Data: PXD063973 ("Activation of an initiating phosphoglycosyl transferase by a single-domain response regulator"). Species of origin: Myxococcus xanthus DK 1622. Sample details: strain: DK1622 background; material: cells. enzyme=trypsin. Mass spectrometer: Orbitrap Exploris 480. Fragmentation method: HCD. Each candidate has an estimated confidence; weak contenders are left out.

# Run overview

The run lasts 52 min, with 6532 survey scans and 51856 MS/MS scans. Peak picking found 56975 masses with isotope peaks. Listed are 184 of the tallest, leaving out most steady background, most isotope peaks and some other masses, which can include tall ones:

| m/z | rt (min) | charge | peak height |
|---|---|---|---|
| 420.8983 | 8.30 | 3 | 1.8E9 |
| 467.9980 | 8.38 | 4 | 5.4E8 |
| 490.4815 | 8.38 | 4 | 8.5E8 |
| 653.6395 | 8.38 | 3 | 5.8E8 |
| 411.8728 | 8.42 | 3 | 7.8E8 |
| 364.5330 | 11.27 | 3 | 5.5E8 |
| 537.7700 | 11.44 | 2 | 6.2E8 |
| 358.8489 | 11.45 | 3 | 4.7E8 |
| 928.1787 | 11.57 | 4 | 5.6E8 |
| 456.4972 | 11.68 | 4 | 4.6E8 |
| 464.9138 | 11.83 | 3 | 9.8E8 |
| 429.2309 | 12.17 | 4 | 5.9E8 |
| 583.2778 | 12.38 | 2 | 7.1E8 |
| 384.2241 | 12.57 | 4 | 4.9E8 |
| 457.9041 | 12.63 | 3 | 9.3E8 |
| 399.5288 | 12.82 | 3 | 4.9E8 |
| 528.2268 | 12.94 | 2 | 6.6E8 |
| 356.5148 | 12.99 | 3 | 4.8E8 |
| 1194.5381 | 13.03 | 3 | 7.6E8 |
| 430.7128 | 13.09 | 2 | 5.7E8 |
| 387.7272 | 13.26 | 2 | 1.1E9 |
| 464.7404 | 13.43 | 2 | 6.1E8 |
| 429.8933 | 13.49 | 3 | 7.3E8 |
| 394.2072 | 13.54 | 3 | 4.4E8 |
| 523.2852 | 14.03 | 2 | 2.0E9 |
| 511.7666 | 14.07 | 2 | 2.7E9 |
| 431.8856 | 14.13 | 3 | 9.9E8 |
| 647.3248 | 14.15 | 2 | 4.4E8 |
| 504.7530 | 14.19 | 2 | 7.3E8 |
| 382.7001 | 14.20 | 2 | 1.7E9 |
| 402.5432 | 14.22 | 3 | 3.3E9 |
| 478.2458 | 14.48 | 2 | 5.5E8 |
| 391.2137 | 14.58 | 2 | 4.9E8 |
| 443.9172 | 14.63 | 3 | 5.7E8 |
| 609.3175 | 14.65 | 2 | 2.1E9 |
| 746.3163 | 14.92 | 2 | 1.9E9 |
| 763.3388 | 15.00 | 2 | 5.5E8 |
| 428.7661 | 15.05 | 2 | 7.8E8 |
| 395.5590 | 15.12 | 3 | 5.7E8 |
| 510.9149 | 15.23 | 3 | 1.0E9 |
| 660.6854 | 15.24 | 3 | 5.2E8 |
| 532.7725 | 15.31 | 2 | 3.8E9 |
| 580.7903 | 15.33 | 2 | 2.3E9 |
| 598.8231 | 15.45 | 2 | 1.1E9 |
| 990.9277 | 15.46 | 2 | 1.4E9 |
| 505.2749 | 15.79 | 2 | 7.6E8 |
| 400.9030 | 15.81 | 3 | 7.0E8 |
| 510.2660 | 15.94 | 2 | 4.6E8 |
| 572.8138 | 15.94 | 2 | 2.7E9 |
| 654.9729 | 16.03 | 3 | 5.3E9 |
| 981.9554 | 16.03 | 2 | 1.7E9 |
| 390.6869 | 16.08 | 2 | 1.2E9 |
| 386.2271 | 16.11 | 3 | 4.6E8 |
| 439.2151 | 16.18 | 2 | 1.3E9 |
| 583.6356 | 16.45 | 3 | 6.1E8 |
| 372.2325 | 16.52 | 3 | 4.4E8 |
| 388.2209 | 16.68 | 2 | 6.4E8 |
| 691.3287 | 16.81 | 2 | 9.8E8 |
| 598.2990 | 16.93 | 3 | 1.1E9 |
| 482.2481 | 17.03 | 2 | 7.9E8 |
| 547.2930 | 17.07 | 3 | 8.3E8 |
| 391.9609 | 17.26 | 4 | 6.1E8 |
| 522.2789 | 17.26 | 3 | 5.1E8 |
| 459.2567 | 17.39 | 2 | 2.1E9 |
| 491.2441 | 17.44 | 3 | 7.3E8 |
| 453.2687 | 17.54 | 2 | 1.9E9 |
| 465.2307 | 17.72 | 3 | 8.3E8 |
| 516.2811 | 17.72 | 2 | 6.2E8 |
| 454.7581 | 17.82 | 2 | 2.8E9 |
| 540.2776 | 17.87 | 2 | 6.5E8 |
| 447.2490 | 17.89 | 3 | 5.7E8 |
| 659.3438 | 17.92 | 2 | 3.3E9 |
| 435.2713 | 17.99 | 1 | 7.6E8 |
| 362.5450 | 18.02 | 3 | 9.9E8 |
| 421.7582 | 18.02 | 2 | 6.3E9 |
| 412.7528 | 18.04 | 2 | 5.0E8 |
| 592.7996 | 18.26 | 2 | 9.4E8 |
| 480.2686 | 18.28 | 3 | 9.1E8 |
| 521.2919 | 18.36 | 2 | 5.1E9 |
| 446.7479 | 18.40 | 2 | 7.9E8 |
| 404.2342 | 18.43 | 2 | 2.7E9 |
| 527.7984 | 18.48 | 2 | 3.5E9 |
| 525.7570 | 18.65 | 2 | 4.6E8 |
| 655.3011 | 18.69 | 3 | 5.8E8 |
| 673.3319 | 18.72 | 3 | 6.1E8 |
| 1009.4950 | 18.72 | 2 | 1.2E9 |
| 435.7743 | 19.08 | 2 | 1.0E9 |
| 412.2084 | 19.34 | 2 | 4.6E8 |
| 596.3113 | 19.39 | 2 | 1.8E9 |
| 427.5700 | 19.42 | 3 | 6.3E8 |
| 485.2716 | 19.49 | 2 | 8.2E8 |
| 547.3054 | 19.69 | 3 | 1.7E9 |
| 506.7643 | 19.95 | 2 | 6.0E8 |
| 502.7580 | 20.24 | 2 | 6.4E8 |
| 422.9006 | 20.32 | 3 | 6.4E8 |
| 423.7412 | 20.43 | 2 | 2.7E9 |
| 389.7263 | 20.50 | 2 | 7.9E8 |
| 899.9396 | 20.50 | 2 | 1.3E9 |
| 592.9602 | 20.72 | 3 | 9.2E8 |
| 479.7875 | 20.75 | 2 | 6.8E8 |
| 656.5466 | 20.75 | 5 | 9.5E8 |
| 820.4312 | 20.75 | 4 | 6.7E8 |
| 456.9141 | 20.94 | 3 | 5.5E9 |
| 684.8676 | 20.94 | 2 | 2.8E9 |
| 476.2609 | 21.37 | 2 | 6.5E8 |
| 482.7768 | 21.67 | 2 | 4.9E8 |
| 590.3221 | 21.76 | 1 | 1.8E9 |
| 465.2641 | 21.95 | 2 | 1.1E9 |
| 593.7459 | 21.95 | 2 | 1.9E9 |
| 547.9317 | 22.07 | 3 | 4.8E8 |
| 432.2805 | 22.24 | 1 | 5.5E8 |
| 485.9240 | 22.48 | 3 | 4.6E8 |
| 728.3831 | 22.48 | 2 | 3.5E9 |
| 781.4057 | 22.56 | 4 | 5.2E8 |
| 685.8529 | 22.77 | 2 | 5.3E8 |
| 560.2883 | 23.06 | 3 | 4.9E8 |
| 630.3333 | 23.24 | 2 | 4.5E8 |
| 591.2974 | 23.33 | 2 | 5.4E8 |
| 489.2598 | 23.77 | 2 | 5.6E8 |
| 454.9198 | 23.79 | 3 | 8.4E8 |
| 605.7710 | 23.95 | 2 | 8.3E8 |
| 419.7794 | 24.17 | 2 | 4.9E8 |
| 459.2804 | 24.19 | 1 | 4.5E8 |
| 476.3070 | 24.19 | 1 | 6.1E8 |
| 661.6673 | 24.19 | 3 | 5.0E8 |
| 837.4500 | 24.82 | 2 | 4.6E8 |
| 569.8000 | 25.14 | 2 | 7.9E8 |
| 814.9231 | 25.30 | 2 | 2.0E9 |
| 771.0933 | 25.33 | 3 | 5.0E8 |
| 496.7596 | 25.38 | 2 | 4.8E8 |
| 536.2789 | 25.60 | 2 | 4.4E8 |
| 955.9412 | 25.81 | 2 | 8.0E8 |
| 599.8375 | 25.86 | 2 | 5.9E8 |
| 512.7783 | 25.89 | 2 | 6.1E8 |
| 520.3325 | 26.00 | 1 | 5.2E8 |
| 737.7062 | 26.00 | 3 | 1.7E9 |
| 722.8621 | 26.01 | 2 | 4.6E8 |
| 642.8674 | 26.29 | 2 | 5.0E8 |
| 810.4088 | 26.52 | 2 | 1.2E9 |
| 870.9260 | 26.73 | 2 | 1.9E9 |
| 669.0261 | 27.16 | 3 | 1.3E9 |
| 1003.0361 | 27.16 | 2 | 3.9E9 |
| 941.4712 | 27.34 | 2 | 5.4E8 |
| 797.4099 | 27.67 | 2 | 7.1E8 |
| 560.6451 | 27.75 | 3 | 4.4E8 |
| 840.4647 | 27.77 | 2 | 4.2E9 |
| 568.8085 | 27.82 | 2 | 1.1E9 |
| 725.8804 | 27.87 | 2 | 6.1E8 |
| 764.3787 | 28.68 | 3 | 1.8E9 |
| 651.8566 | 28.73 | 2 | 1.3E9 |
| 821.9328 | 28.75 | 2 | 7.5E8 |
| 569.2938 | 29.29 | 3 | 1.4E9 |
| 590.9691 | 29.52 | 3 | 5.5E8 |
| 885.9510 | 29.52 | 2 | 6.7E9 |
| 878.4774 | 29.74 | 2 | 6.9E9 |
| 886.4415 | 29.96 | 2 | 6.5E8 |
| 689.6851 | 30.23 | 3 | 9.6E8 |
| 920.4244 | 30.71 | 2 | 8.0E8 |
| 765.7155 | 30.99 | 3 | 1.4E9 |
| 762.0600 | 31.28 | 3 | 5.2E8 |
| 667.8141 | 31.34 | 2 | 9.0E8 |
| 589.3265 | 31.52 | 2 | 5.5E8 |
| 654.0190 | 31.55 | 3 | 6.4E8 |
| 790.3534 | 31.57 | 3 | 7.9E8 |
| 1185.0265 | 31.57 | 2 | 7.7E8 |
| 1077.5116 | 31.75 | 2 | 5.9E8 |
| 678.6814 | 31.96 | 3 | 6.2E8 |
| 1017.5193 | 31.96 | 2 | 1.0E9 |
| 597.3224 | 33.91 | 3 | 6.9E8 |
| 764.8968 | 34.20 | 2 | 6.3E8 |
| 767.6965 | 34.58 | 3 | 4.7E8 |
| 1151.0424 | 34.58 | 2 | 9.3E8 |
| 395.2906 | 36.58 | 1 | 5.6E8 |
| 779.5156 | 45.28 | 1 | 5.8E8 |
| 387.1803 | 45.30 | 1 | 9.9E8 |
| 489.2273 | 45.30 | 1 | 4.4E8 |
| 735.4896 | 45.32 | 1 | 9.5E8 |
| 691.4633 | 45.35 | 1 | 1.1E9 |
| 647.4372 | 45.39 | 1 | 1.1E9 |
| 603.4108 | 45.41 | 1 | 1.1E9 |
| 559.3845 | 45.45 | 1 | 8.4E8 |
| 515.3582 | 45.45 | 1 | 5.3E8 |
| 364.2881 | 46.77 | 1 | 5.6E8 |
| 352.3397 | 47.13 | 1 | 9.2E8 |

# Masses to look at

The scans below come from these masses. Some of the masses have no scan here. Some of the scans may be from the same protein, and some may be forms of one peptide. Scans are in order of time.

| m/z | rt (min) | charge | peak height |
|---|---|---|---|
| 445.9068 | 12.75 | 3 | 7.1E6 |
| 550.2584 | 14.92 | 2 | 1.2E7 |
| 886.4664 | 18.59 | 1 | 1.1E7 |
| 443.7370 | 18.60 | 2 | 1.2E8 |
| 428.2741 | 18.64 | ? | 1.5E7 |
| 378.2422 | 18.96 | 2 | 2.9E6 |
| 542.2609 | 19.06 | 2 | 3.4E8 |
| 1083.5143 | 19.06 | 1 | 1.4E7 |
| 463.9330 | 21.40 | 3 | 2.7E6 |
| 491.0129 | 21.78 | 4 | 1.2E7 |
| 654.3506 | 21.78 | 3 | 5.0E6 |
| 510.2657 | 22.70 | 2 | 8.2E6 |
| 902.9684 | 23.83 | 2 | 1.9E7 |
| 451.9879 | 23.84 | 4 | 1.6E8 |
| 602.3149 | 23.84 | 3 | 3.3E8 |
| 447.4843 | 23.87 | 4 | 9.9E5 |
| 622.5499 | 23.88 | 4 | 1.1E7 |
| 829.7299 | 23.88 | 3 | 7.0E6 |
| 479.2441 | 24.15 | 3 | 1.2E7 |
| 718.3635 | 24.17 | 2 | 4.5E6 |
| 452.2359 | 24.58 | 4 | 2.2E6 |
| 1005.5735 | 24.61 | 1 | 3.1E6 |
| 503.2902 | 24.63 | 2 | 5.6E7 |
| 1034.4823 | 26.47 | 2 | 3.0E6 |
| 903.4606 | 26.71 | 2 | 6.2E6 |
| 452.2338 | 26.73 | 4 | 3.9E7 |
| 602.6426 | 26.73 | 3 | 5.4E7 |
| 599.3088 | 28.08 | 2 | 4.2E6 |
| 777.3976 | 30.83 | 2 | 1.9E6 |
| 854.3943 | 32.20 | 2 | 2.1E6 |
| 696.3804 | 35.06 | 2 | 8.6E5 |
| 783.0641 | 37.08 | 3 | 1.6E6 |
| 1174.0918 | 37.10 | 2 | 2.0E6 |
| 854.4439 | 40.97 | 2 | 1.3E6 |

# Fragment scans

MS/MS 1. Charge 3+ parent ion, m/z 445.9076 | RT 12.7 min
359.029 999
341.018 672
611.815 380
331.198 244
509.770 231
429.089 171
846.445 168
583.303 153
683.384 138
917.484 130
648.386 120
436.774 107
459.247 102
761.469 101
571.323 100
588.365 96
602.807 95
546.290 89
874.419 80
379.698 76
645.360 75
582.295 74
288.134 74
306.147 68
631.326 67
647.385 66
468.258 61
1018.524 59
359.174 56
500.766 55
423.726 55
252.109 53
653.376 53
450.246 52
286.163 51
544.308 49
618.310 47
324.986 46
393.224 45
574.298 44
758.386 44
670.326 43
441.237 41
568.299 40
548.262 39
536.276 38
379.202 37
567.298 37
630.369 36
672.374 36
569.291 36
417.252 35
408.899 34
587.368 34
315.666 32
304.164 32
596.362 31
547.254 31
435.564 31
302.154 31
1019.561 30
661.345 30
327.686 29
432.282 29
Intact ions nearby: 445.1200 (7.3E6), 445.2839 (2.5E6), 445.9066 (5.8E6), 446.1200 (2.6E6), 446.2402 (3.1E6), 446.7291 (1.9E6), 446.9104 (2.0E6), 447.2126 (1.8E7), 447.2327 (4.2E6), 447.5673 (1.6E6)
Candidate peptides:
1. LGFTAYSKHPSK - 99%
Fragment annotation: 288.13 [internal GFT-H2O], 306.15 [internal GFT], 331.20 [y3+], 423.73 [y7++], 450.25 [y4-H2O+], 459.25 [y8++], 468.26 [y4+], 500.77 [y9-H2O++], 509.77 [y9++], 574.30 [y10-H2O++], 583.30 [y10++], 602.81 [y11-H2O++], 611.82 [y11++], 683.38 [y6+], 846.45 [y7+], 917.48 [y8+], 1018.52 [y9+]

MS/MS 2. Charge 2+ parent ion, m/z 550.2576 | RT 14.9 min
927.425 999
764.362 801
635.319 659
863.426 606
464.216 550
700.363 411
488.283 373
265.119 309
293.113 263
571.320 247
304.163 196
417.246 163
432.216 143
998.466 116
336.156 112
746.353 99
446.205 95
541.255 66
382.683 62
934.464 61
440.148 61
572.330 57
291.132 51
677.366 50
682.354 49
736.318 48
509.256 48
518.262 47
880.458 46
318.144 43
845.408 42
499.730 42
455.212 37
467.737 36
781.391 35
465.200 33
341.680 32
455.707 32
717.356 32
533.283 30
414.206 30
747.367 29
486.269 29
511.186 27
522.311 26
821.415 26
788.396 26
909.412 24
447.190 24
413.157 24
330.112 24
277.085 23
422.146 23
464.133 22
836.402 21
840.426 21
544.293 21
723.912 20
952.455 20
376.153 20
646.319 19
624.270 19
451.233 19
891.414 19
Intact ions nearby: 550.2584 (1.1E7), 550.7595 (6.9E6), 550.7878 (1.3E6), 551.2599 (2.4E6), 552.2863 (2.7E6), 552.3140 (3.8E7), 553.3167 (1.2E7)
Candidate peptides:
1. TAYEM(ox)ALER - 99%
Fragment annotation: 265.12 [internal YE-CO], 277.09 [internal EM(ox)], 293.11 [internal YE], 304.16 [y2+], 318.14 [b3-H2O+], 336.16 [b3+], 382.68 [y6++], 417.25 [y3+], 432.22 [y7-CH4SO++], 440.15 [internal YEM(ox)], 447.19 [b4-H2O+], 455.21 [y7-H2O++], 455.71 [y7-NH3++], 464.22 [y7++], 465.20 [b4+], 467.74 [y8-CH4SO++], 488.28 [y4+], 499.73 [y8++], 511.19 [internal AYEM(ox)], 518.26 [precursor-CH4SO++], 541.26 [precursor-H2O++], 571.32 [y5-CH4SO+], 635.32 [y5+], 700.36 [y6-CH4SO+], 746.35 [y6-H2O+], 764.36 [y6+], 863.43 [y7-CH4SO+], 909.41 [y7-H2O+], 927.43 [y7+], 934.46 [y8-CH4SO+], 998.47 [y8+]

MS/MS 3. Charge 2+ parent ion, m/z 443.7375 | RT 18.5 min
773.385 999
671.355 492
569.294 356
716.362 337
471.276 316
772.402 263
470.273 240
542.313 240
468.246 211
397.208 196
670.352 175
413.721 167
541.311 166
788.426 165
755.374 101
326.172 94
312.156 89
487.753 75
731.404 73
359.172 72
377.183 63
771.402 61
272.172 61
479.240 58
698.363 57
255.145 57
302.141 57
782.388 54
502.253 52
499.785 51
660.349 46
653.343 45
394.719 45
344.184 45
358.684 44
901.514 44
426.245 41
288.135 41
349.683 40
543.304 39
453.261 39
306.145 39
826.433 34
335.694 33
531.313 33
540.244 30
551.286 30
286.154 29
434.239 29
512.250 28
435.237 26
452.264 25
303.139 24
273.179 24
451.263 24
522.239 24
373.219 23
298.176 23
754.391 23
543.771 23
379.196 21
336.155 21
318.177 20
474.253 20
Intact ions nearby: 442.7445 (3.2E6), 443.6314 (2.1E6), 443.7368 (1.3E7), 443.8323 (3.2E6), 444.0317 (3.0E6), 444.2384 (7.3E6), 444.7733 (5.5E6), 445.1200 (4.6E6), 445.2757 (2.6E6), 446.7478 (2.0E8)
Compared with scan 1, the neutral mass is about 449.24 Da lighter. Shifted by that mass, divided by the ion's charge: that scan's y7+ to 397.21 (y3+ here), y8+ to 468.25 (y4+ here), y9+ to 569.29 (y5+ here), y10++ to 358.68 (y6++ here).
Candidate peptides:
1. LGFTAYSK - 99%
Fragment annotation: 288.14 [internal GFT-H2O], 306.15 [internal GFT], 336.16 [internal TAY], 349.68 [y6-H2O++], 358.68 [y6++], 377.18 [internal GFTA], 379.20 [y3-H2O+], 397.21 [y3+], 468.25 [y4+], 551.29 [y5-H2O+], 569.29 [y5+], 716.36 [y6+], 755.37 [y7-H2O+], 773.39 [y7+]
Probable second peptide in the scan: LNHHPVQMQMPIGAEDRLK, 5+, precursor 443.63. Ions: 502.25 [b4+], 731.40 [y6+], 788.43 [y7+], 826.43 [b7+], 901.51 [y8+]

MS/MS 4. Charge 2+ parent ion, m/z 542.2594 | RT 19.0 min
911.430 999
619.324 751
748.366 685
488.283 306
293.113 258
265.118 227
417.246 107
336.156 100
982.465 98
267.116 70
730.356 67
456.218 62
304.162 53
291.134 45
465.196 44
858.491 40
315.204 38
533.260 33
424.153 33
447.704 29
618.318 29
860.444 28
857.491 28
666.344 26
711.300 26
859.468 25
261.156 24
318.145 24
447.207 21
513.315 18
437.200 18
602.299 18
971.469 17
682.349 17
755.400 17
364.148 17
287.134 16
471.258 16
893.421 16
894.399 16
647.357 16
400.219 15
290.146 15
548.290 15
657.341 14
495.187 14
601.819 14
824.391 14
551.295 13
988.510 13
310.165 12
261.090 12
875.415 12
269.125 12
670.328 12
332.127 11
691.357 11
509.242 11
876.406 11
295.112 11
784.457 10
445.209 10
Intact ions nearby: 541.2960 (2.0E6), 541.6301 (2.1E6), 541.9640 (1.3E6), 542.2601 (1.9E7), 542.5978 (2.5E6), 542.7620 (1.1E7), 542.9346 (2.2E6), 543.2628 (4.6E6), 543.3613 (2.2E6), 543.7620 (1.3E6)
Against scan 2, the neutral mass is about 16.00 Da lighter. The peaks in common include that scan's b3+, b4+, y2+, y3+ and y4+. Moved by the same mass, divided by the ion's charge: scan 2's y5+ to 619.32, y6+ to 748.37, y7+ to 911.43, y7++ to 456.22, y8+ to 982.47.
Candidate peptides:
1. TAYEMALER - 99%
Fragment annotation: 261.09 [internal EM], 265.12 [internal YE-CO], 287.13 [y2-NH3+], 293.11 [internal YE], 304.16 [y2+], 310.17 [y5++], 318.15 [b3-H2O+], 332.13 [internal EMA], 336.16 [b3+], 364.15 [internal AYE], 400.22 [y3-NH3+], 417.25 [y3+], 424.15 [internal YEM], 437.20 [a4+], 445.21 [internal EMAL], 447.70 [y7-NH3++], 456.22 [y7++], 465.20 [b4+], 471.26 [y4-NH3+], 488.28 [y4+], 495.19 [internal AYEM], 533.26 [precursor-H2O++], 602.30 [y5-NH3+], 619.32 [y5+], 730.36 [y6-H2O+], 748.37 [y6+], 893.42 [y7-H2O+], 894.40 [y7-NH3+], 911.43 [y7+], 982.47 [y8+]

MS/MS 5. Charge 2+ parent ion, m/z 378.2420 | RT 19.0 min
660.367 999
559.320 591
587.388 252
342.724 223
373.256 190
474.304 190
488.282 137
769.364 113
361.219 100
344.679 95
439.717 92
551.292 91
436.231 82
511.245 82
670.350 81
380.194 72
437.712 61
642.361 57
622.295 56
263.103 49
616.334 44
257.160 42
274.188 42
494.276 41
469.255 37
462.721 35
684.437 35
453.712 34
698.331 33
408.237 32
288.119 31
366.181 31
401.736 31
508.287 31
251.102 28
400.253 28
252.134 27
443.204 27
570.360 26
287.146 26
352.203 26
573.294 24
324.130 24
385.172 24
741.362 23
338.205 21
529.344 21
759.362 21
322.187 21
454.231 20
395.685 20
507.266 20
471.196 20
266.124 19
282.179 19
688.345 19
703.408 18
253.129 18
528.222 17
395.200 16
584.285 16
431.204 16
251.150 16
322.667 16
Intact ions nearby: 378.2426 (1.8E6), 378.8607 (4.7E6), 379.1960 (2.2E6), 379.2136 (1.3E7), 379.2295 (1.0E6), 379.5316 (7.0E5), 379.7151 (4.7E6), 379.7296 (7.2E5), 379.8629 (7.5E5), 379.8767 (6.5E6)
Candidate peptides:
1. APLISVR - 85%
Fragment annotation: 257.16 [y2-NH3+], 274.19 [y2+], 282.18 [b3+], 342.72 [y6++], 361.22 [y3+], 474.30 [y4+], 570.36 [y5-NH3+], 587.39 [y5+], 684.44 [y6+]

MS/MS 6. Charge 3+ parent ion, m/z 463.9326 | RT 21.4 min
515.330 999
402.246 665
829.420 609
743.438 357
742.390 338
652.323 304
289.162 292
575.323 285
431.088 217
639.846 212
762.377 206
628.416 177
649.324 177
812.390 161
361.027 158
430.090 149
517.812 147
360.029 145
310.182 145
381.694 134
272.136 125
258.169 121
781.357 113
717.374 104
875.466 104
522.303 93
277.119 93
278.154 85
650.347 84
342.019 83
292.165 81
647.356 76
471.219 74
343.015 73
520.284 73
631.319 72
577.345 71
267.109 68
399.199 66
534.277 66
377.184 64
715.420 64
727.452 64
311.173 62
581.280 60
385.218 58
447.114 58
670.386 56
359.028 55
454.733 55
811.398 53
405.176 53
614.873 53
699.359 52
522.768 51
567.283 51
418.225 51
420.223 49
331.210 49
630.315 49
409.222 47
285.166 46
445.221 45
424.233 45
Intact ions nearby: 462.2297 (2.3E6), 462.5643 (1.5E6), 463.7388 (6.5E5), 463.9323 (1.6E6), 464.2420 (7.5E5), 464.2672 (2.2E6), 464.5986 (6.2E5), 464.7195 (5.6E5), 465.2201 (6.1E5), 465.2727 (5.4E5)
Candidate peptides:
1. YKQGGIN(deam)LLINR - 99%
Fragment annotation: 258.17 [y4++], 272.14 [y2-NH3+], 289.16 [y2+], 292.17 [b2+], 381.69 [b7++], 385.22 [y3-NH3+], 402.25 [y3+], 420.22 [b3+], 515.33 [y4+], 534.28 [b5+], 628.42 [y5+], 630.32 [b6-NH3+], 647.36 [b6+], 743.44 [y6+], 762.38 [b7+], 875.47 [b8+]

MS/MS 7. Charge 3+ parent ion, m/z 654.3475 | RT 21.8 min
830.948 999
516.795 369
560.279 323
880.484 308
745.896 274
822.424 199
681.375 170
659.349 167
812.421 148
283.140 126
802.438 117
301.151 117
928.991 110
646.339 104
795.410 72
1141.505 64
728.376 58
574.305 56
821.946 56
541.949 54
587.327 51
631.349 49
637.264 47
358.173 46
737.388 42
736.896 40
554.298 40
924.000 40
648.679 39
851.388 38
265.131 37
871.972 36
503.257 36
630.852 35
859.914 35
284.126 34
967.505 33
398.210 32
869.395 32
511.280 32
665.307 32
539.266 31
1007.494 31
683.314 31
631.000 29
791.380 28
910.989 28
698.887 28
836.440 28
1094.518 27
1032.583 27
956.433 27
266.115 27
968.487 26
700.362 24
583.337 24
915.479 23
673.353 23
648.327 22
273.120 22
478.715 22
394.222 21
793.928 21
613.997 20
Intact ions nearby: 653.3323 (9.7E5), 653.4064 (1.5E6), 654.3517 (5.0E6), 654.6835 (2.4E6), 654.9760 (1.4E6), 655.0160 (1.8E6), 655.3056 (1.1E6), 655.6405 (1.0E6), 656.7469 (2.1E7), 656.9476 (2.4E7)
Candidate peptides:
1. NSVGLETLDHLTHNVRR - 99%
Fragment annotation: 283.14 [b3-H2O+], 284.13 [b3-NH3+], 301.15 [b3+], 358.17 [b4+], 516.80 [y8++], 554.30 [y14+++], 574.31 [y9++], 587.33 [y15+++], 630.85 [y10++], 631.35 [y10++ isotope], 648.68 [precursor-NH3+++], 681.38 [y11++], 736.90 [y12-H2O++], 737.39 [y12-NH3++], 745.90 [y12++], 793.93 [y13-NH3++], 802.44 [y13++], 821.95 [y14-H2O++], 830.95 [y14++], 871.97 [y15-NH3++], 880.48 [y15++], 915.48 [y16-NH3++], 924.00 [y16++], 1032.58 [y8+]
Probable second peptide in the scan: NAHSATTWSGQYVGGAEAR, 3+, precursor 654.97. Ions: 503.26 [y5+], 560.28 [y6+], 659.35 [y7+], 683.31 [b7+], 869.40 [b8+], 1007.49 [y10+], 1094.52 [y11+], 1141.51 [b11+]

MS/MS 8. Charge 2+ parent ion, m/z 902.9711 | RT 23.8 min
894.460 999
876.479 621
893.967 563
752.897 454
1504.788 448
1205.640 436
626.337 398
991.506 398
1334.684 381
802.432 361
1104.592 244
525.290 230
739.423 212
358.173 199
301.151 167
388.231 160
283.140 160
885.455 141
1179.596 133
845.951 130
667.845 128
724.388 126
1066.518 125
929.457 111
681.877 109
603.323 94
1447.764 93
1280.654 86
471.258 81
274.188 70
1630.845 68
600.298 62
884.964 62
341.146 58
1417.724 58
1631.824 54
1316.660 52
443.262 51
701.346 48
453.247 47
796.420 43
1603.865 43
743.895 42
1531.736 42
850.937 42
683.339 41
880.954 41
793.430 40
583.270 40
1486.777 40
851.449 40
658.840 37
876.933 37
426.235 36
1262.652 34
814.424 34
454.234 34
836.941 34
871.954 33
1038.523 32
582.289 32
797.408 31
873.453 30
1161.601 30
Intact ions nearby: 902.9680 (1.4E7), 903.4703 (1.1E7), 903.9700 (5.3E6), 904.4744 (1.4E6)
Relative to scan 7, the neutral mass is about 156.09 Da lighter. Recurring here: scan 7's b3+ and b4+. Shifted by that mass, divided by the ion's charge: scan 7's y8+ to 876.48 (y7+ here), y11++ to 603.32 (y10++ here), y12++ to 667.85 (y11++ here), y13++ to 724.39 (y12++ here), y14++ to 752.90 (y13++ here).
Candidate peptides:
1. NSVGLETLDHLTHNVR - 99%
Fragment annotation: 274.19 [y2+], 283.14 [b3-H2O+], 301.15 [b3+], 341.15 [b4-NH3+], 358.17 [b4+], 388.23 [y3+], 443.26 [a5+], 453.25 [b5-H2O+], 454.23 [b5-NH3+], 471.26 [b5+], 525.29 [y4+], 582.29 [b6-H2O+], 583.27 [b6-NH3+], 600.30 [b6+], 603.32 [y10++], 626.34 [y5+], 658.84 [y11-H2O++], 667.85 [y11++], 683.34 [b7-H2O+], 701.35 [b7+], 724.39 [y12++], 739.42 [y6+], 743.90 [y13-H2O++], 752.90 [y13++], 793.43 [y14-H2O++], 796.42 [b8-H2O+], 797.41 [b8-NH3+], 802.43 [y14++], 814.42 [b8+], 836.94 [y15-H2O++], 845.95 [y15++], 876.48 [y7+], 893.97 [precursor-H2O++], 894.46 [precursor-NH3++], 929.46 [b9+], 991.51 [y8+], 1038.52 [a10+], 1066.52 [b10+], 1104.59 [y9+], 1161.60 [b11-H2O+], 1179.60 [b11+], 1205.64 [y10+], 1280.65 [b12+], 1316.66 [y11-H2O+], 1334.68 [y11+], 1447.76 [y12+], 1486.78 [y13-H2O+], 1504.79 [y13+], 1603.87 [y14+]

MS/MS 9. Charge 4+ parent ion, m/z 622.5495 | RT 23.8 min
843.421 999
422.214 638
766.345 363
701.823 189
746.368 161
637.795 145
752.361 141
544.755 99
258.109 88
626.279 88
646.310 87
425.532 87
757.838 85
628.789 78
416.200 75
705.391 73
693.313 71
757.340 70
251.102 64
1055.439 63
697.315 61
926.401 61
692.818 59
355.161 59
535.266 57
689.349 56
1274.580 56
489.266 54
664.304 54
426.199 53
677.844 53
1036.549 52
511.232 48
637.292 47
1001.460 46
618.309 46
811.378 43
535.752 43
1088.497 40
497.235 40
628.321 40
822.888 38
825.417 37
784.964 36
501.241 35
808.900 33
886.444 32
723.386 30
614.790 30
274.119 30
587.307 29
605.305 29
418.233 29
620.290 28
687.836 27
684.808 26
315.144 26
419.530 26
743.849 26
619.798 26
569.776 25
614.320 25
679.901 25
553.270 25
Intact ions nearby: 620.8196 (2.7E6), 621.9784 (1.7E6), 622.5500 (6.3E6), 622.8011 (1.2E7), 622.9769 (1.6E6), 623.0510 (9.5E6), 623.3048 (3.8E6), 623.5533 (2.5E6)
Candidate peptides:
1. HGEKGTLYDSWQEIPGAEAAEAK - 98%
Fragment annotation: 258.11 [internal QE], 274.12 [internal SW], 315.14 [internal WQ], 355.16 [internal PGAE], 418.23 [y4+], 422.21 [y9++], 425.53 [b11+++], 426.20 [internal PGAEA], 489.27 [y5+], 497.24 [internal PGAEAA], 501.24 [b9++], 511.23 [b13+++], 535.75 [b10-H2O++], 544.76 [b10++], 618.31 [y6+], 628.79 [b11-H2O++], 637.80 [b11++], 689.35 [y7+], 692.82 [b12-H2O++], 693.31 [b12-NH3++], 701.82 [b12++], 723.39 [b7+], 746.37 [y8+], 757.84 [b13-NH3++], 766.35 [b13++], 822.89 [b14++], 825.42 [y9-H2O+], 843.42 [y9+], 886.44 [b8+], 1001.46 [b9+], 1088.50 [b10+], 1274.58 [b11+]

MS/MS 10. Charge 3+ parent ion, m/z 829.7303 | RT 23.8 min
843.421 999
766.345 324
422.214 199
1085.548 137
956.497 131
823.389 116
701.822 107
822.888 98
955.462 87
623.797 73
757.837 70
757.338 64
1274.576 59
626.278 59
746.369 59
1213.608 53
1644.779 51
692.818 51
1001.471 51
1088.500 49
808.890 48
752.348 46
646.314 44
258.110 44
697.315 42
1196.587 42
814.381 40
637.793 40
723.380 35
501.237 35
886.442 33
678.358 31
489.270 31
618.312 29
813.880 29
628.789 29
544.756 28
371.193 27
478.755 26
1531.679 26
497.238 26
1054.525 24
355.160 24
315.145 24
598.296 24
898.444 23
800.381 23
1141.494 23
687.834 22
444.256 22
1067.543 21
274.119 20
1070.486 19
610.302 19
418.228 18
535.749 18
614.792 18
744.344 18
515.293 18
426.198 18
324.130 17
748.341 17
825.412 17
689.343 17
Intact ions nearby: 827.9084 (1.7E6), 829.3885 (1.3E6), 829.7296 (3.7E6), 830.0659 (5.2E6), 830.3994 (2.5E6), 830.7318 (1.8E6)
The same neutral mass as scan 9, at another charge and at about the same time. Recurring here: scan 9's b14++, y4+, y5+, y6+, y7+, y8+, y9+ and y9++.
Candidate peptides:
1. HGEKGTLYDSWQEIPGAEAAEAK - 99%
Fragment annotation: 258.11 [internal QE], 274.12 [internal SW], 315.15 [internal WQ], 324.13 [b3+], 355.16 [internal PGAE], 371.19 [internal QEI], 418.23 [y4+], 422.21 [y9++], 426.20 [internal PGAEA], 478.76 [y10++], 489.27 [y5+], 497.24 [internal PGAEAA], 501.24 [b9++], 535.75 [b10-H2O++], 544.76 [b10++], 598.30 [y12-H2O++], 610.30 [b6+], 618.31 [y6+], 628.79 [b11-H2O++], 637.79 [b11++], 689.34 [y7+], 692.82 [b12-H2O++], 701.82 [b12++], 723.38 [b7+], 746.37 [y8+], 757.34 [b13-H2O++], 757.84 [b13-NH3++], 766.35 [b13++], 813.88 [b14-H2O++], 814.38 [b14-NH3++], 822.89 [b14++], 823.39 [b14++ isotope], 825.41 [y9-H2O+], 843.42 [y9+], 886.44 [b8+], 956.50 [y10+], 1001.47 [b9+], 1067.54 [y11-H2O+], 1070.49 [b10-H2O+], 1085.55 [y11+], 1088.50 [b10+], 1196.59 [y12-NH3+], 1213.61 [y12+], 1274.58 [b11+], 1531.68 [b13+], 1644.78 [b14+]

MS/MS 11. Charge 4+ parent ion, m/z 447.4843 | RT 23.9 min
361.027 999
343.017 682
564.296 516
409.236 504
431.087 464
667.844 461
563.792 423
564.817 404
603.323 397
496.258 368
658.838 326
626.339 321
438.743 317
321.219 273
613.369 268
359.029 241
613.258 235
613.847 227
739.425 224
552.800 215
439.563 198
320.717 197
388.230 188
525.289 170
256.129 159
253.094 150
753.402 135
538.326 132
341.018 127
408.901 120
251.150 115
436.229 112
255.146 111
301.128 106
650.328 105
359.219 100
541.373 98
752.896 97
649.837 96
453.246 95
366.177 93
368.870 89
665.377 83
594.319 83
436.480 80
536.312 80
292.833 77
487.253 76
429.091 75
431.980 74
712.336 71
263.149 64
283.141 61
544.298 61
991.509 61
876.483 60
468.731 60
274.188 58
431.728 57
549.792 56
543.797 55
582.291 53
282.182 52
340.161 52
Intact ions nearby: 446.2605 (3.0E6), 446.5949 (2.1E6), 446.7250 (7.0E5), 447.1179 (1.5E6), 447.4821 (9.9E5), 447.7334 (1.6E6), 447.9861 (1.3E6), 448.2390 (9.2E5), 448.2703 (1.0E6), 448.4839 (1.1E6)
Compared with scan 8, the neutral mass is about 18.02 Da lighter. Shared peaks include scan 8's y4+, y5+, y6+, y7+, y8+, y10++, y11++ and y13++. Moved by the same mass: scan 8's b4+ to 340.16, b5+ to 453.25, b6+ to 582.29.
Candidate peptides:
1. NS(-h2o)VGLETLDHLTHNVR - 80%
Fragment annotation: 255.15 [a3+], 263.15 [y4++], 274.19 [y2+], 283.14 [b3+], 292.83 [y7+++], 340.16 [b4+], 366.18 [internal LDH], 368.87 [y9+++], 388.23 [y3+], 438.74 [y7++], 453.25 [b5+], 487.25 [y8-H2O++], 496.26 [y8++], 525.29 [y4+], 543.80 [y9-H2O++], 544.30 [y9-H2O++ isotope], 552.80 [y9++], 582.29 [b6+], 594.32 [y10-H2O++], 603.32 [y10++], 626.34 [y5+], 658.84 [y11-H2O++], 667.84 [y11++], 739.43 [y6+], 752.90 [y13++], 753.40 [y13++ isotope], 876.48 [y7+], 991.51 [y8+]

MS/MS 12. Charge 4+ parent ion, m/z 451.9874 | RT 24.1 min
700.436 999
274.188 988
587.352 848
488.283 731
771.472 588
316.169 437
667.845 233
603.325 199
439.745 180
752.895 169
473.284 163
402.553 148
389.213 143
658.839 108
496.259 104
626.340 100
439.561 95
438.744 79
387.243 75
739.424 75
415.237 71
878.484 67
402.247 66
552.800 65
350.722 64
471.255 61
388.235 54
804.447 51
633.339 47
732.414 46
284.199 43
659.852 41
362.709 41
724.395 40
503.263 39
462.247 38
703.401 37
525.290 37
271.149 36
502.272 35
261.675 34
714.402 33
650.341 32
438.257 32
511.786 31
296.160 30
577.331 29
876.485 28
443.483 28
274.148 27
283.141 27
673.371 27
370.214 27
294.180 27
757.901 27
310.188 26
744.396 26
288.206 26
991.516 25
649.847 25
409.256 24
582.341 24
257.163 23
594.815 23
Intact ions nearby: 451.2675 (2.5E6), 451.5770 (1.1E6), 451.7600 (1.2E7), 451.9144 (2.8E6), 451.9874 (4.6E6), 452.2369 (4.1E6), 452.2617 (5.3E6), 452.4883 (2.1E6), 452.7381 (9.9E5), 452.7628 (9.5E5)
Same neutral mass as scan 8, at another charge and at about the same time. The peaks in common include that scan's y5+, y6+, y7+, y8+, y10++, y11++, y12++ and y13++.
Candidate peptides:
1. NSVGLETLDHLTHNVR - 99%
Fragment annotation: 257.16 [y2-NH3+], 274.19 [y2+], 283.14 [b3-H2O+], 370.21 [y6++], 388.24 [y3+], 402.55 [y10+++], 438.74 [y7++], 471.26 [b5+], 496.26 [y8++], 502.27 [y13+++], 525.29 [y4+], 552.80 [y9++], 594.82 [y10-NH3++], 603.33 [y10++], 626.34 [y5+], 658.84 [y11-H2O++], 667.85 [y11++], 724.40 [y12++], 739.42 [y6+], 744.40 [y13-NH3++], 752.90 [y13++], 876.49 [y7+], 991.52 [y8+]
Probable second peptide in the scan: MALVVDVR, 2+, precursor 451.76. Ions: 316.17 [b3+], 389.21 [y3+], 415.24 [b4+], 488.28 [y4+], 587.35 [y5+], 700.44 [y6+], 771.47 [y7+]

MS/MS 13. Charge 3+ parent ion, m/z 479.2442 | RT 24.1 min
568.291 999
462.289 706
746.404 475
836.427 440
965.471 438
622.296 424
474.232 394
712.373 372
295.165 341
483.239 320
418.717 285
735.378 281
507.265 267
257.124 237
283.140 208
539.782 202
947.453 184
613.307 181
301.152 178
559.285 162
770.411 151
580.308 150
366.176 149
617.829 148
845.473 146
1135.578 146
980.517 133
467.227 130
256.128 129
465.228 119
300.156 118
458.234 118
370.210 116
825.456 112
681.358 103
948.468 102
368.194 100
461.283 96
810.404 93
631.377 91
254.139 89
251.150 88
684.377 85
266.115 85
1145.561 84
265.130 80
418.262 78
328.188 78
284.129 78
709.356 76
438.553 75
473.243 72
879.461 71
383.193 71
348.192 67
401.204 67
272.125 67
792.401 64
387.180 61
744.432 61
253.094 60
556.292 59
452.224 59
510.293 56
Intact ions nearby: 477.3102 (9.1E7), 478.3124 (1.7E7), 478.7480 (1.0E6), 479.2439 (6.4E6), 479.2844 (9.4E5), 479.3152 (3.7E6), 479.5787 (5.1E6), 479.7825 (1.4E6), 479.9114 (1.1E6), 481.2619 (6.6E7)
Against scan 12, the neutral mass is about 369.21 Da lighter. Shifted by that mass, divided by the ion's charge: that scan's y5+ to 257.12 (y2+ here), y6+ to 370.21 (y3+ here), y7+ to 507.27 (y4+ here), y7++ to 254.14 (y4++ here), y8+ to 622.30 (y5+ here).
Candidate peptides:
1. NSVGLETLDHLTH - 99%
Fragment annotation: 251.15 [internal HL], 253.09 [internal DH], 254.14 [y4++], 257.12 [y2+], 283.14 [b3-H2O+], 284.13 [b3-NH3+], 300.16 [internal GLE], 301.15 [b3+], 366.18 [internal LDH], 368.19 [y6++], 370.21 [y3+], 401.20 [internal GLET], 418.72 [y7++], 467.23 [internal TLDH], 473.24 [precursor-H2O+++], 474.23 [y8-H2O++], 483.24 [y8++], 507.27 [y4+], 539.78 [y9++], 559.29 [y10-H2O++], 568.29 [y10++], 617.83 [y11++], 622.30 [y5+], 735.38 [y6+], 836.43 [y7+], 947.45 [y8-H2O+], 965.47 [y8+], 1135.58 [y10+]

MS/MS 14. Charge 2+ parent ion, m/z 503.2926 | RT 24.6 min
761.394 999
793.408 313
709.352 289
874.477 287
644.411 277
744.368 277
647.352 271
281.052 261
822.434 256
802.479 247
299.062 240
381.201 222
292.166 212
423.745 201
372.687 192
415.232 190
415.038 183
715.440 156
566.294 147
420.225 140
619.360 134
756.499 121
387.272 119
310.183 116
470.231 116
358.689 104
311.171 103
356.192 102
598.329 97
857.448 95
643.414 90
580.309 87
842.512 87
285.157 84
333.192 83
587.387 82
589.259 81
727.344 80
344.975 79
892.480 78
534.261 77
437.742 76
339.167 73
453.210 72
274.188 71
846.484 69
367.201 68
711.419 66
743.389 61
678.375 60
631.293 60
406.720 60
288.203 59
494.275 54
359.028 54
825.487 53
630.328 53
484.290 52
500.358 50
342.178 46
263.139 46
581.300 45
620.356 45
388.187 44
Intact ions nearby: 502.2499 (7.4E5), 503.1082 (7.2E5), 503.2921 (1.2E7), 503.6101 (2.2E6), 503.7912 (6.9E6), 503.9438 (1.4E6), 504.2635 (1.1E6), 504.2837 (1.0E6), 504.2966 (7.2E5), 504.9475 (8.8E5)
Relative to scan 6, the neutral mass is about 384.21 Da lighter. Shared peaks include that scan's b2+, b3+ and b6+.
Candidate peptides:
1. YKQGGINLL - 90%
Fragment annotation: 285.16 [internal GIN], 292.17 [b2+], 342.18 [internal GGIN], 356.19 [internal QGGI], 372.69 [b7-NH3++], 381.20 [b7++], 420.23 [b3+], 437.74 [b8++], 619.36 [a6+], 630.33 [b6-NH3+], 647.35 [b6+], 743.39 [b7-H2O+], 744.37 [b7-NH3+], 761.39 [b7+], 825.49 [y8-NH3+], 842.51 [y8+], 846.48 [a8+], 857.45 [b8-NH3+], 874.48 [b8+]

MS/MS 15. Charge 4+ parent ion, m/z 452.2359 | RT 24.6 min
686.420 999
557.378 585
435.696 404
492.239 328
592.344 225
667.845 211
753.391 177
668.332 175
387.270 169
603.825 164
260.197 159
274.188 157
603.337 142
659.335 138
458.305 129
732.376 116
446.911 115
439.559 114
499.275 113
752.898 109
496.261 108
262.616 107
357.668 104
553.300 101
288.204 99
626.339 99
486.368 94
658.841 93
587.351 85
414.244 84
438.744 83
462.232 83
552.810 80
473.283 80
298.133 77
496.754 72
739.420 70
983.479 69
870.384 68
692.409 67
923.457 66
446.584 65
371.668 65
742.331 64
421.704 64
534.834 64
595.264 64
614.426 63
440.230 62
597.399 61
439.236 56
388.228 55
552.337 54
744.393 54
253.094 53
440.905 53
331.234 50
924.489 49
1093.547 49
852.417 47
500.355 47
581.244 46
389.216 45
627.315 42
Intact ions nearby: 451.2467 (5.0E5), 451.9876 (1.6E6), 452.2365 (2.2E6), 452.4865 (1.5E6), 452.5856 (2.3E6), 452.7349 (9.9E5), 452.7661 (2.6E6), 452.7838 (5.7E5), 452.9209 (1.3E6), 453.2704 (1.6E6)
Candidate peptides:
1. N(deam)SVGLETLDHLTHNVR - 50%
2. NSVGLETLDHLTHNVR as its M+1 isotope - 20%
3. NSVGLETLDHLTHN(deam)VR - 10%
Fragment annotation (first sequence): 274.19 [y2+], 388.23 [y3+], 438.74 [y7++], 496.26 [y8++], 626.34 [y5+], 658.84 [y11-H2O++], 659.34 [y11-NH3++], 667.85 [y11++], 739.42 [y6+], 752.90 [y13++]

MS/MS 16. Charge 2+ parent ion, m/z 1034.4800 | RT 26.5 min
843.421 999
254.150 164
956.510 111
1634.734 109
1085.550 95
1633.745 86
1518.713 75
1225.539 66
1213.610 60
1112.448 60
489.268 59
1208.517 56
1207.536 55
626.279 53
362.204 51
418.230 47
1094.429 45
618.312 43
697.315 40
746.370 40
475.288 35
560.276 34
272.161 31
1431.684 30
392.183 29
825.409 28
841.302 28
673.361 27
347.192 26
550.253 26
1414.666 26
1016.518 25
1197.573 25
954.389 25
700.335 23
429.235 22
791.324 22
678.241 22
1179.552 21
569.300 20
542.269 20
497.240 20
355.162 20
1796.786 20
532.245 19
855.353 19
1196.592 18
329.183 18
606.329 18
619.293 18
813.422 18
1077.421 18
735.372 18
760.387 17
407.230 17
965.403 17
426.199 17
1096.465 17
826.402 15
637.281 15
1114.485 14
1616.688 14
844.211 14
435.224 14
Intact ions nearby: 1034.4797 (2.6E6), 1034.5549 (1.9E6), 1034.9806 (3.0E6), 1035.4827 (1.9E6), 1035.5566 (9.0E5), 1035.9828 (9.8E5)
Relative to scan 9, this peptide measures about 419.22 Da lighter. Shared peaks include that scan's y4+, y5+, y6+, y8+ and y9+. Moved by the same mass: that scan's b11+ to 855.35 (b7+ here).
Candidate peptides:
1. GTLYDSW(diox)QEIPGAEAAEAK - 90%
Fragment annotation: 254.15 [b3-H2O+], 272.16 [b3+], 329.18 [y3-H2O+], 347.19 [y3+], 355.16 [internal PGAE], 392.18 [internal LYD], 407.23 [a4+], 418.23 [y4+], 426.20 [internal PGAEA], 435.22 [b4+], 489.27 [y5+], 497.24 [internal PGAEAA], 532.25 [b5-H2O+], 550.25 [b5+], 618.31 [y6+], 637.28 [b6+], 746.37 [y8+], 825.41 [y9-H2O+], 826.40 [y9-NH3+], 843.42 [y9+], 855.35 [b7+], 956.51 [y10+], 965.40 [b8-H2O+], 1085.55 [y11+], 1112.45 [b9+], 1196.59 [y12-NH3+], 1207.54 [b10-H2O+], 1208.52 [b10-NH3+], 1213.61 [y12+], 1225.54 [b10+], 1414.67 [y13-NH3+], 1431.68 [y13+], 1518.71 [y14+], 1633.75 [y15+], 1796.79 [y16+]

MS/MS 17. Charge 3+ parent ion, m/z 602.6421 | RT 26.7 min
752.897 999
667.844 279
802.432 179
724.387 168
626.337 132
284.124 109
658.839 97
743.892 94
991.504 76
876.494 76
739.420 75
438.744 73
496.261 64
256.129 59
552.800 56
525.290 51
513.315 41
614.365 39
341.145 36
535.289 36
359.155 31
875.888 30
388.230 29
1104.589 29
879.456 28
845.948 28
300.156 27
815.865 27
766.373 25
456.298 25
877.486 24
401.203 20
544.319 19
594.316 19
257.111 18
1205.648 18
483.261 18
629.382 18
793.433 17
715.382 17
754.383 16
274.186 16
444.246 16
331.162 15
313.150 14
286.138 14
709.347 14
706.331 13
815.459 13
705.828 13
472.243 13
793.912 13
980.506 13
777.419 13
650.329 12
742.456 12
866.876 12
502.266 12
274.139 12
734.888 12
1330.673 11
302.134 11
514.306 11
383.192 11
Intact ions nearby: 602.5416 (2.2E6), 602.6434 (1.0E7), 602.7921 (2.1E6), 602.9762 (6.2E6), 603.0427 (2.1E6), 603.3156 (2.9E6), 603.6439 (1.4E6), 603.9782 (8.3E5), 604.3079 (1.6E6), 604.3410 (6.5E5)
Relative to scan 8, this peptide measures about 0.98 Da heavier. Shared peaks include scan 8's y8+, y9+, y10+, y11++, y12++, y13++, y14++ and y15++. Shifted by that mass: scan 8's b3+ to 302.13, b4+ to 359.16, b5+ to 472.24.
Candidate peptides:
1. N(deam)SVGLETLDHLTHNVR - 99%
Fragment annotation: 274.14 [a3+], 274.19 [y2+], 284.12 [b3-H2O+], 300.16 [internal GLE], 302.13 [b3+], 331.16 [a4+], 341.15 [b4-H2O+], 359.16 [b4+], 388.23 [y3+], 401.20 [internal GLET], 438.74 [y7++], 444.25 [a5+], 472.24 [b5+], 496.26 [y8++], 502.27 [y13+++], 525.29 [y4+], 535.29 [y14+++], 552.80 [y9++], 594.32 [y10-H2O++], 626.34 [y5+], 658.84 [y11-H2O++], 667.84 [y11++], 715.38 [y12-H2O++], 724.39 [y12++], 739.42 [y6+], 743.89 [y13-H2O++], 752.90 [y13++], 793.43 [y14-H2O++], 793.91 [y14-NH3++], 802.43 [y14++], 845.95 [y15++], 991.50 [y8+], 1104.59 [y9+], 1205.65 [y10+]

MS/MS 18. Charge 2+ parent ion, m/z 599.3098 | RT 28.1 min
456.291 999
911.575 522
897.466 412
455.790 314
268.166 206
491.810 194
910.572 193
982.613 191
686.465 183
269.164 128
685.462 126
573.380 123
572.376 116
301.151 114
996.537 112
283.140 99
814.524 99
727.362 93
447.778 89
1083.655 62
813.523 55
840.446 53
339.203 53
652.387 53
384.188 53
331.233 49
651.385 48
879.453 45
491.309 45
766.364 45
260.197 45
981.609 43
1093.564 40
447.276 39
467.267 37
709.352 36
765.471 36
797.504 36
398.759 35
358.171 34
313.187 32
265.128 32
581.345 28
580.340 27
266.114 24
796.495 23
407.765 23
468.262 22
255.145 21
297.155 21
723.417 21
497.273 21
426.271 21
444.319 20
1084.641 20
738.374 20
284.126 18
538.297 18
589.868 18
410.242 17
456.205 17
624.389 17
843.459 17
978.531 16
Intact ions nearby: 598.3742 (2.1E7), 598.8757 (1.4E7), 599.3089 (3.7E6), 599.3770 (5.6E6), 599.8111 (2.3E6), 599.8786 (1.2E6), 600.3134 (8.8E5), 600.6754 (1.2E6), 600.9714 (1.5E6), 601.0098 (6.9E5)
Against scan 13, the neutral mass is about 238.11 Da lighter. Recurring here: scan 13's b3+. Moved by the same mass: that scan's y4+ to 269.16 (y2+ here), y5+ to 384.19 (y3+ here), y6+ to 497.27 (y4+ here), y8+ to 727.36 (y6+ here), y10+ to 897.47 (y8+ here).
Candidate peptides:
1. NSVGLETLDHL - 99%
Fragment annotation: 269.16 [y2+], 283.14 [b3-H2O+], 284.13 [b3-NH3+], 301.15 [b3+], 358.17 [b4+], 384.19 [y3+], 497.27 [y4+], 709.35 [y6-H2O+], 727.36 [y6+], 840.45 [y7+], 879.45 [y8-H2O+], 897.47 [y8+], 978.53 [y9-H2O+], 996.54 [y9+]

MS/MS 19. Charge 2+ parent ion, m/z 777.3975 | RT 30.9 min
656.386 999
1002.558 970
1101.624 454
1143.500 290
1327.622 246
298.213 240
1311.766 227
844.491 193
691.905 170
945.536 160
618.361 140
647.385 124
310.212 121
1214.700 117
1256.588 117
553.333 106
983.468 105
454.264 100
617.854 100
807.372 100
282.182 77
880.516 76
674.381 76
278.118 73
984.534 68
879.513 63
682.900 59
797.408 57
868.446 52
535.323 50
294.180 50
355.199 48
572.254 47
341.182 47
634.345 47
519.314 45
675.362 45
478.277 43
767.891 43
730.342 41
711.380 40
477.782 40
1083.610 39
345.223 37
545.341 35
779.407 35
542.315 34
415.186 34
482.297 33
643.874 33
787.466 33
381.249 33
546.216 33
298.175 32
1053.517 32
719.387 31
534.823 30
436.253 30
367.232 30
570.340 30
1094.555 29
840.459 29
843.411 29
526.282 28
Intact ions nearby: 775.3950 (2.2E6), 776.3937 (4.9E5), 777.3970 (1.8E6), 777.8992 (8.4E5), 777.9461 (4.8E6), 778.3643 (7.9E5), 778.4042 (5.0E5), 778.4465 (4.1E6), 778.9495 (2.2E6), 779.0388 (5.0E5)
Candidate peptides:
1. IIAIC(cam)DAYDALTSK - 99%
Fragment annotation: 298.21 [b3+], 519.31 [y5+], 572.25 [y10++], 634.35 [y6+], 797.41 [y7+], 868.45 [y8+], 983.47 [y9+], 1143.50 [y10+], 1256.59 [y11+], 1327.62 [y12+]
Probable second peptide in the scan: TAAPLVGTGIESIVAR, 2+, precursor 777.95. Ions: 341.18 [b4+], 345.22 [y3+], 454.26 [b5+], 545.34 [y5+], 553.33 [b6+], 674.38 [y6+], 787.47 [y7+], 844.49 [y8+], 945.54 [y9+], 1002.56 [y10+], 1101.62 [y11+], 1311.77 [y13+]

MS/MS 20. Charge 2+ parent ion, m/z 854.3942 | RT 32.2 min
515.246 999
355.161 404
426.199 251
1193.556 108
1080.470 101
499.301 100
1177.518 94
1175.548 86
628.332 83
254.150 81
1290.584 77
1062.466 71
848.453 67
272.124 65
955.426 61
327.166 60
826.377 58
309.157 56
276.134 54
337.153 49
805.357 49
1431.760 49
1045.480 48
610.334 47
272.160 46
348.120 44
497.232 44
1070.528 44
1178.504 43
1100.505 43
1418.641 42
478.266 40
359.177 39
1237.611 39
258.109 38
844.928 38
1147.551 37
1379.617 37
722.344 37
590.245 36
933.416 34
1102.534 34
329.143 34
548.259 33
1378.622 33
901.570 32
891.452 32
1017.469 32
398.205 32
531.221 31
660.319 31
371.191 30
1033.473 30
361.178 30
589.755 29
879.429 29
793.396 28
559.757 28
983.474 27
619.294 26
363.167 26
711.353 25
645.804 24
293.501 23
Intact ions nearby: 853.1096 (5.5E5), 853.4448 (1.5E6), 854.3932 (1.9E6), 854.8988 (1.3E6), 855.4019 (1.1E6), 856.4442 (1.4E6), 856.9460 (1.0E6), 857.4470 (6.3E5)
Candidate peptides:
1. GTLYDSWQEIPGAEAA - 90%
Fragment annotation: 254.15 [b3-H2O+], 258.11 [internal QE], 272.12 [y3-H2O+], 272.16 [b3+], 355.16 [internal PGAE], 361.18 [y4+], 371.19 [internal QEI], 426.20 [internal PGAEA], 497.23 [y6-H2O+], 515.25 [y6+], 531.22 [internal SWQE], 628.33 [y7+], 805.36 [b7-H2O+], 933.42 [b8-H2O+], 1062.47 [b9-H2O+], 1080.47 [b9+], 1175.55 [b10-H2O+], 1193.56 [b10+], 1290.58 [b11+], 1418.64 [b13+]

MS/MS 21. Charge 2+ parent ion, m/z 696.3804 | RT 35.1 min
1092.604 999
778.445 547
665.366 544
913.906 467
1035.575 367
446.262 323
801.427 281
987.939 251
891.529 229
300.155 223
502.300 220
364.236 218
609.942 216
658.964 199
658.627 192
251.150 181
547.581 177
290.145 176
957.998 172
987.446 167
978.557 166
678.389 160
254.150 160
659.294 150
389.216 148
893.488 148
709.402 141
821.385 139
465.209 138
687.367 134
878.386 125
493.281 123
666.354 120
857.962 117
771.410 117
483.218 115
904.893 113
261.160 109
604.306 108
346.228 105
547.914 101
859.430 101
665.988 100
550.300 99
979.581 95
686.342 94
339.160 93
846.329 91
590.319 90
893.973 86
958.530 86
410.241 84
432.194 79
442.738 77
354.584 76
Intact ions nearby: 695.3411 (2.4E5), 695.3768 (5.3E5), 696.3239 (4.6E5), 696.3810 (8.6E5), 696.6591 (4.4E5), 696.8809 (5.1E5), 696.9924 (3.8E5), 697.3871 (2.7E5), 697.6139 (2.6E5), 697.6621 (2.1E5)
Candidate peptides:
1. EGIGGSLLYLVDR - 99%
Fragment annotation: 290.15 [y2+], 300.16 [b3+], 339.16 [b4-H2O+], 389.22 [y3+], 446.26 [y7++], 483.22 [b6-H2O+], 502.30 [y4+], 665.37 [y5+], 687.37 [precursor-H2O++], 709.40 [b8-H2O+], 778.45 [y6+], 891.53 [y7+], 978.56 [y8+], 1035.58 [y9+], 1092.60 [y10+]

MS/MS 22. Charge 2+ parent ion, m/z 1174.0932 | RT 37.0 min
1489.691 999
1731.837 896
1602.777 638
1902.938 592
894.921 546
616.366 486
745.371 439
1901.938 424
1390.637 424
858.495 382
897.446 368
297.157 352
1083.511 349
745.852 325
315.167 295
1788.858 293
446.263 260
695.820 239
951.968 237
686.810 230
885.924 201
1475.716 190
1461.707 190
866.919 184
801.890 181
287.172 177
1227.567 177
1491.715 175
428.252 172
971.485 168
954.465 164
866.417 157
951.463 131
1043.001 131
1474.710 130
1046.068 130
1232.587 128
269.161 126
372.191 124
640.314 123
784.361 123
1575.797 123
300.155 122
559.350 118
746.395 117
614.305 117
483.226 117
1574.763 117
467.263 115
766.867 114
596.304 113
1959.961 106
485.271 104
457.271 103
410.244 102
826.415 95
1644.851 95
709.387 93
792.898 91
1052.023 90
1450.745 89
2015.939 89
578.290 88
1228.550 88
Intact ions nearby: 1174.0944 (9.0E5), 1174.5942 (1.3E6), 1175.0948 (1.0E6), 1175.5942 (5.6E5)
Candidate peptides:
1. AADPERGSLGEGSYVLEGIGGSLL - 99%
Fragment annotation: 300.16 [internal LGE], 315.17 [internal GSLG], 428.25 [y5-H2O+], 446.26 [y5+], 559.35 [y6+], 616.37 [y7+], 640.31 [b6+], 686.81 [b14-H2O++], 695.82 [b14++], 784.36 [b8+], 792.90 [b16-H2O++], 801.89 [b16++], 858.50 [y9+], 866.42 [b17++], 866.92 [b17++ isotope], 885.92 [b18-H2O++], 894.92 [b18++], 897.45 [b9+], 951.46 [b19++], 951.97 [b19++ isotope], 954.47 [b10+], 1043.00 [b22-H2O++], 1052.02 [b22++], 1083.51 [b11+], 1227.57 [b13+], 1390.64 [b14+], 1450.75 [y15+], 1461.71 [a15+], 1489.69 [b15+], 1602.78 [b16+], 1731.84 [b17+], 1788.86 [b18+], 1901.94 [b19+], 1902.94 [b19+ isotope], 2015.94 [b21+]

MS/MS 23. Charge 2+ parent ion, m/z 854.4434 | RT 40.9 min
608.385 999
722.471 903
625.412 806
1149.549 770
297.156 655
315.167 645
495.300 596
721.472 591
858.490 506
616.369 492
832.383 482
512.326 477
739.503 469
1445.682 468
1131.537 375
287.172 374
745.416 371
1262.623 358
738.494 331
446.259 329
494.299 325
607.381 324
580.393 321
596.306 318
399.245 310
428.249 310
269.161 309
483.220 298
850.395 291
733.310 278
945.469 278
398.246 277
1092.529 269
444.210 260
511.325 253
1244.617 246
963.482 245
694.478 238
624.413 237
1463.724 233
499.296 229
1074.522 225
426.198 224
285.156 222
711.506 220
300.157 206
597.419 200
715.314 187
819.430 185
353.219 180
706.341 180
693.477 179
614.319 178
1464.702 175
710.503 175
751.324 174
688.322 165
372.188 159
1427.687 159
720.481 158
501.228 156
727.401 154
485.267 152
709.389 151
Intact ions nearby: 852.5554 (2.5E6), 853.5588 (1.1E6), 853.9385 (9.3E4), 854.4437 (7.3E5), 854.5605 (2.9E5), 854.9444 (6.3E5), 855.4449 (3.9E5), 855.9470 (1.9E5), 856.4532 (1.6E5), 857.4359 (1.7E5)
Against scan 22, the neutral mass is about 639.30 Da lighter. Shared peaks include that scan's y5+, y7+ and y9+. Moved by the same mass: scan 22's b10+ to 315.17 (b4+ here), b11+ to 444.21 (b5+ here), b14+ to 751.32 (b8+ here), b15+ to 850.40 (b9+ here), b16+ to 963.48 (b10+ here).
Candidate peptides:
1. GSLGEGSYVLEGIGGSLL - 99%
Fragment annotation: 285.16 [internal GIGG], 287.17 [a4+], 297.16 [b4-H2O+], 300.16 [internal LGE], 315.17 [b4+], 426.20 [b5-H2O+], 428.25 [y5-H2O+], 444.21 [b5+], 446.26 [y5+], 483.22 [b6-H2O+], 501.23 [b6+], 616.37 [y7+], 727.40 [y8-H2O+], 733.31 [b8-H2O+], 745.42 [y8+], 751.32 [b8+], 832.38 [b9-H2O+], 850.40 [b9+], 858.49 [y9+], 945.47 [b10-H2O+], 963.48 [b10+], 1074.52 [b11-H2O+], 1092.53 [b11+], 1131.54 [b12-H2O+], 1149.55 [b12+], 1244.62 [b13-H2O+], 1262.62 [b13+], 1445.68 [b16-H2O+], 1463.72 [b16+]

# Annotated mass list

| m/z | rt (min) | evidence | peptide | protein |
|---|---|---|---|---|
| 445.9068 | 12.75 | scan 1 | LGFTAYSKHPSK | hppD |
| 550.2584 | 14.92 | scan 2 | TAYEM(ox)ALER | hppD |
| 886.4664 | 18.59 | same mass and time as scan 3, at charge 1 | LGFTAYSK | hppD |
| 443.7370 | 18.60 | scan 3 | LGFTAYSK | hppD |
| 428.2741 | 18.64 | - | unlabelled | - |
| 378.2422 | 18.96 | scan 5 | APLISVR | Conserved domain protein (Q1D723) |
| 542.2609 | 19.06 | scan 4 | TAYEMALER | hppD |
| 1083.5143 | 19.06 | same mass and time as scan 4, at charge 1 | TAYEMALER | hppD |
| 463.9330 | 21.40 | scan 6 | YKQGGIN(deam)LLINR | hppD |
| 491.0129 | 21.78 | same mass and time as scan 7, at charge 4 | NSVGLETLDHLTHNVRR | hppD |
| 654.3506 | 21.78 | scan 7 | NSVGLETLDHLTHNVRR | hppD |
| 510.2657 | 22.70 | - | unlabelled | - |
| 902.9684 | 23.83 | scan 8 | NSVGLETLDHLTHNVR | hppD |
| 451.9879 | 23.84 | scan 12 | NSVGLETLDHLTHNVR | hppD |
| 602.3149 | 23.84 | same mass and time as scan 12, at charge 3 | NSVGLETLDHLTHNVR | hppD |
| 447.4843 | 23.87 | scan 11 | NS(-h2o)VGLETLDHLTHNVR (uncertain) | hppD, if the peptide is right |
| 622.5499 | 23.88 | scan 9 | HGEKGTLYDSWQEIPGAEAAEAK | hppD |
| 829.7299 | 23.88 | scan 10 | HGEKGTLYDSWQEIPGAEAAEAK | hppD |
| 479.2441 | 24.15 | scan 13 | NSVGLETLDHLTH | hppD |
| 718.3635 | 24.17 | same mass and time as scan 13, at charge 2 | NSVGLETLDHLTH | hppD |
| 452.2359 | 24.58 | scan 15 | N(deam)SVGLETLDHLTHNVR (only a guess) | hppD, if the peptide is right |
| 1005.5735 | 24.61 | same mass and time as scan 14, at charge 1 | YKQGGINLL | hppD |
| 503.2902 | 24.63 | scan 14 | YKQGGINLL | hppD |
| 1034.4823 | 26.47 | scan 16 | GTLYDSW(diox)QEIPGAEAAEAK | hppD |
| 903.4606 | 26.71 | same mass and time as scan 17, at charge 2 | N(deam)SVGLETLDHLTHNVR | hppD |
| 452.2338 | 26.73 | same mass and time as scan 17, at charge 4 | N(deam)SVGLETLDHLTHNVR | hppD |
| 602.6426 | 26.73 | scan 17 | N(deam)SVGLETLDHLTHNVR | hppD |
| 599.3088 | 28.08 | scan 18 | NSVGLETLDHL | hppD |
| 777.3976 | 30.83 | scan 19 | IIAIC(cam)DAYDALTSK | Conserved domain protein (Q1D723) |
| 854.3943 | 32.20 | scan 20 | GTLYDSWQEIPGAEAA | hppD |
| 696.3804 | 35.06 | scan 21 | EGIGGSLLYLVDR | hppD |
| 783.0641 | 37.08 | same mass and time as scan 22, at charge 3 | AADPERGSLGEGSYVLEGIGGSLL | hppD |
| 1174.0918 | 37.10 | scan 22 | AADPERGSLGEGSYVLEGIGGSLL | hppD |
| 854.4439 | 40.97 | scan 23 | GSLGEGSYVLEGIGGSLL | hppD |

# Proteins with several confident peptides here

- Scans 1, 2, 3, 4, 6, 7, 8, 9, 10, 12, 13, 14, 16, 17, 18, 20, 21, 22 and 23: 15 peptides of 4-hydroxyphenylpyruvate dioxygenase (hppD, Q1D8M0). These scans cover residues 34-45, 50-61, 90-98 and 102-170 of its 354 residues. Scans 11 and 15 may belong here too.
- Scans 5 and 19: 2 peptides of Conserved domain protein (MXAN_3353, Q1D723). These scans cover residues 309-315 and 367-380 of its 436 residues.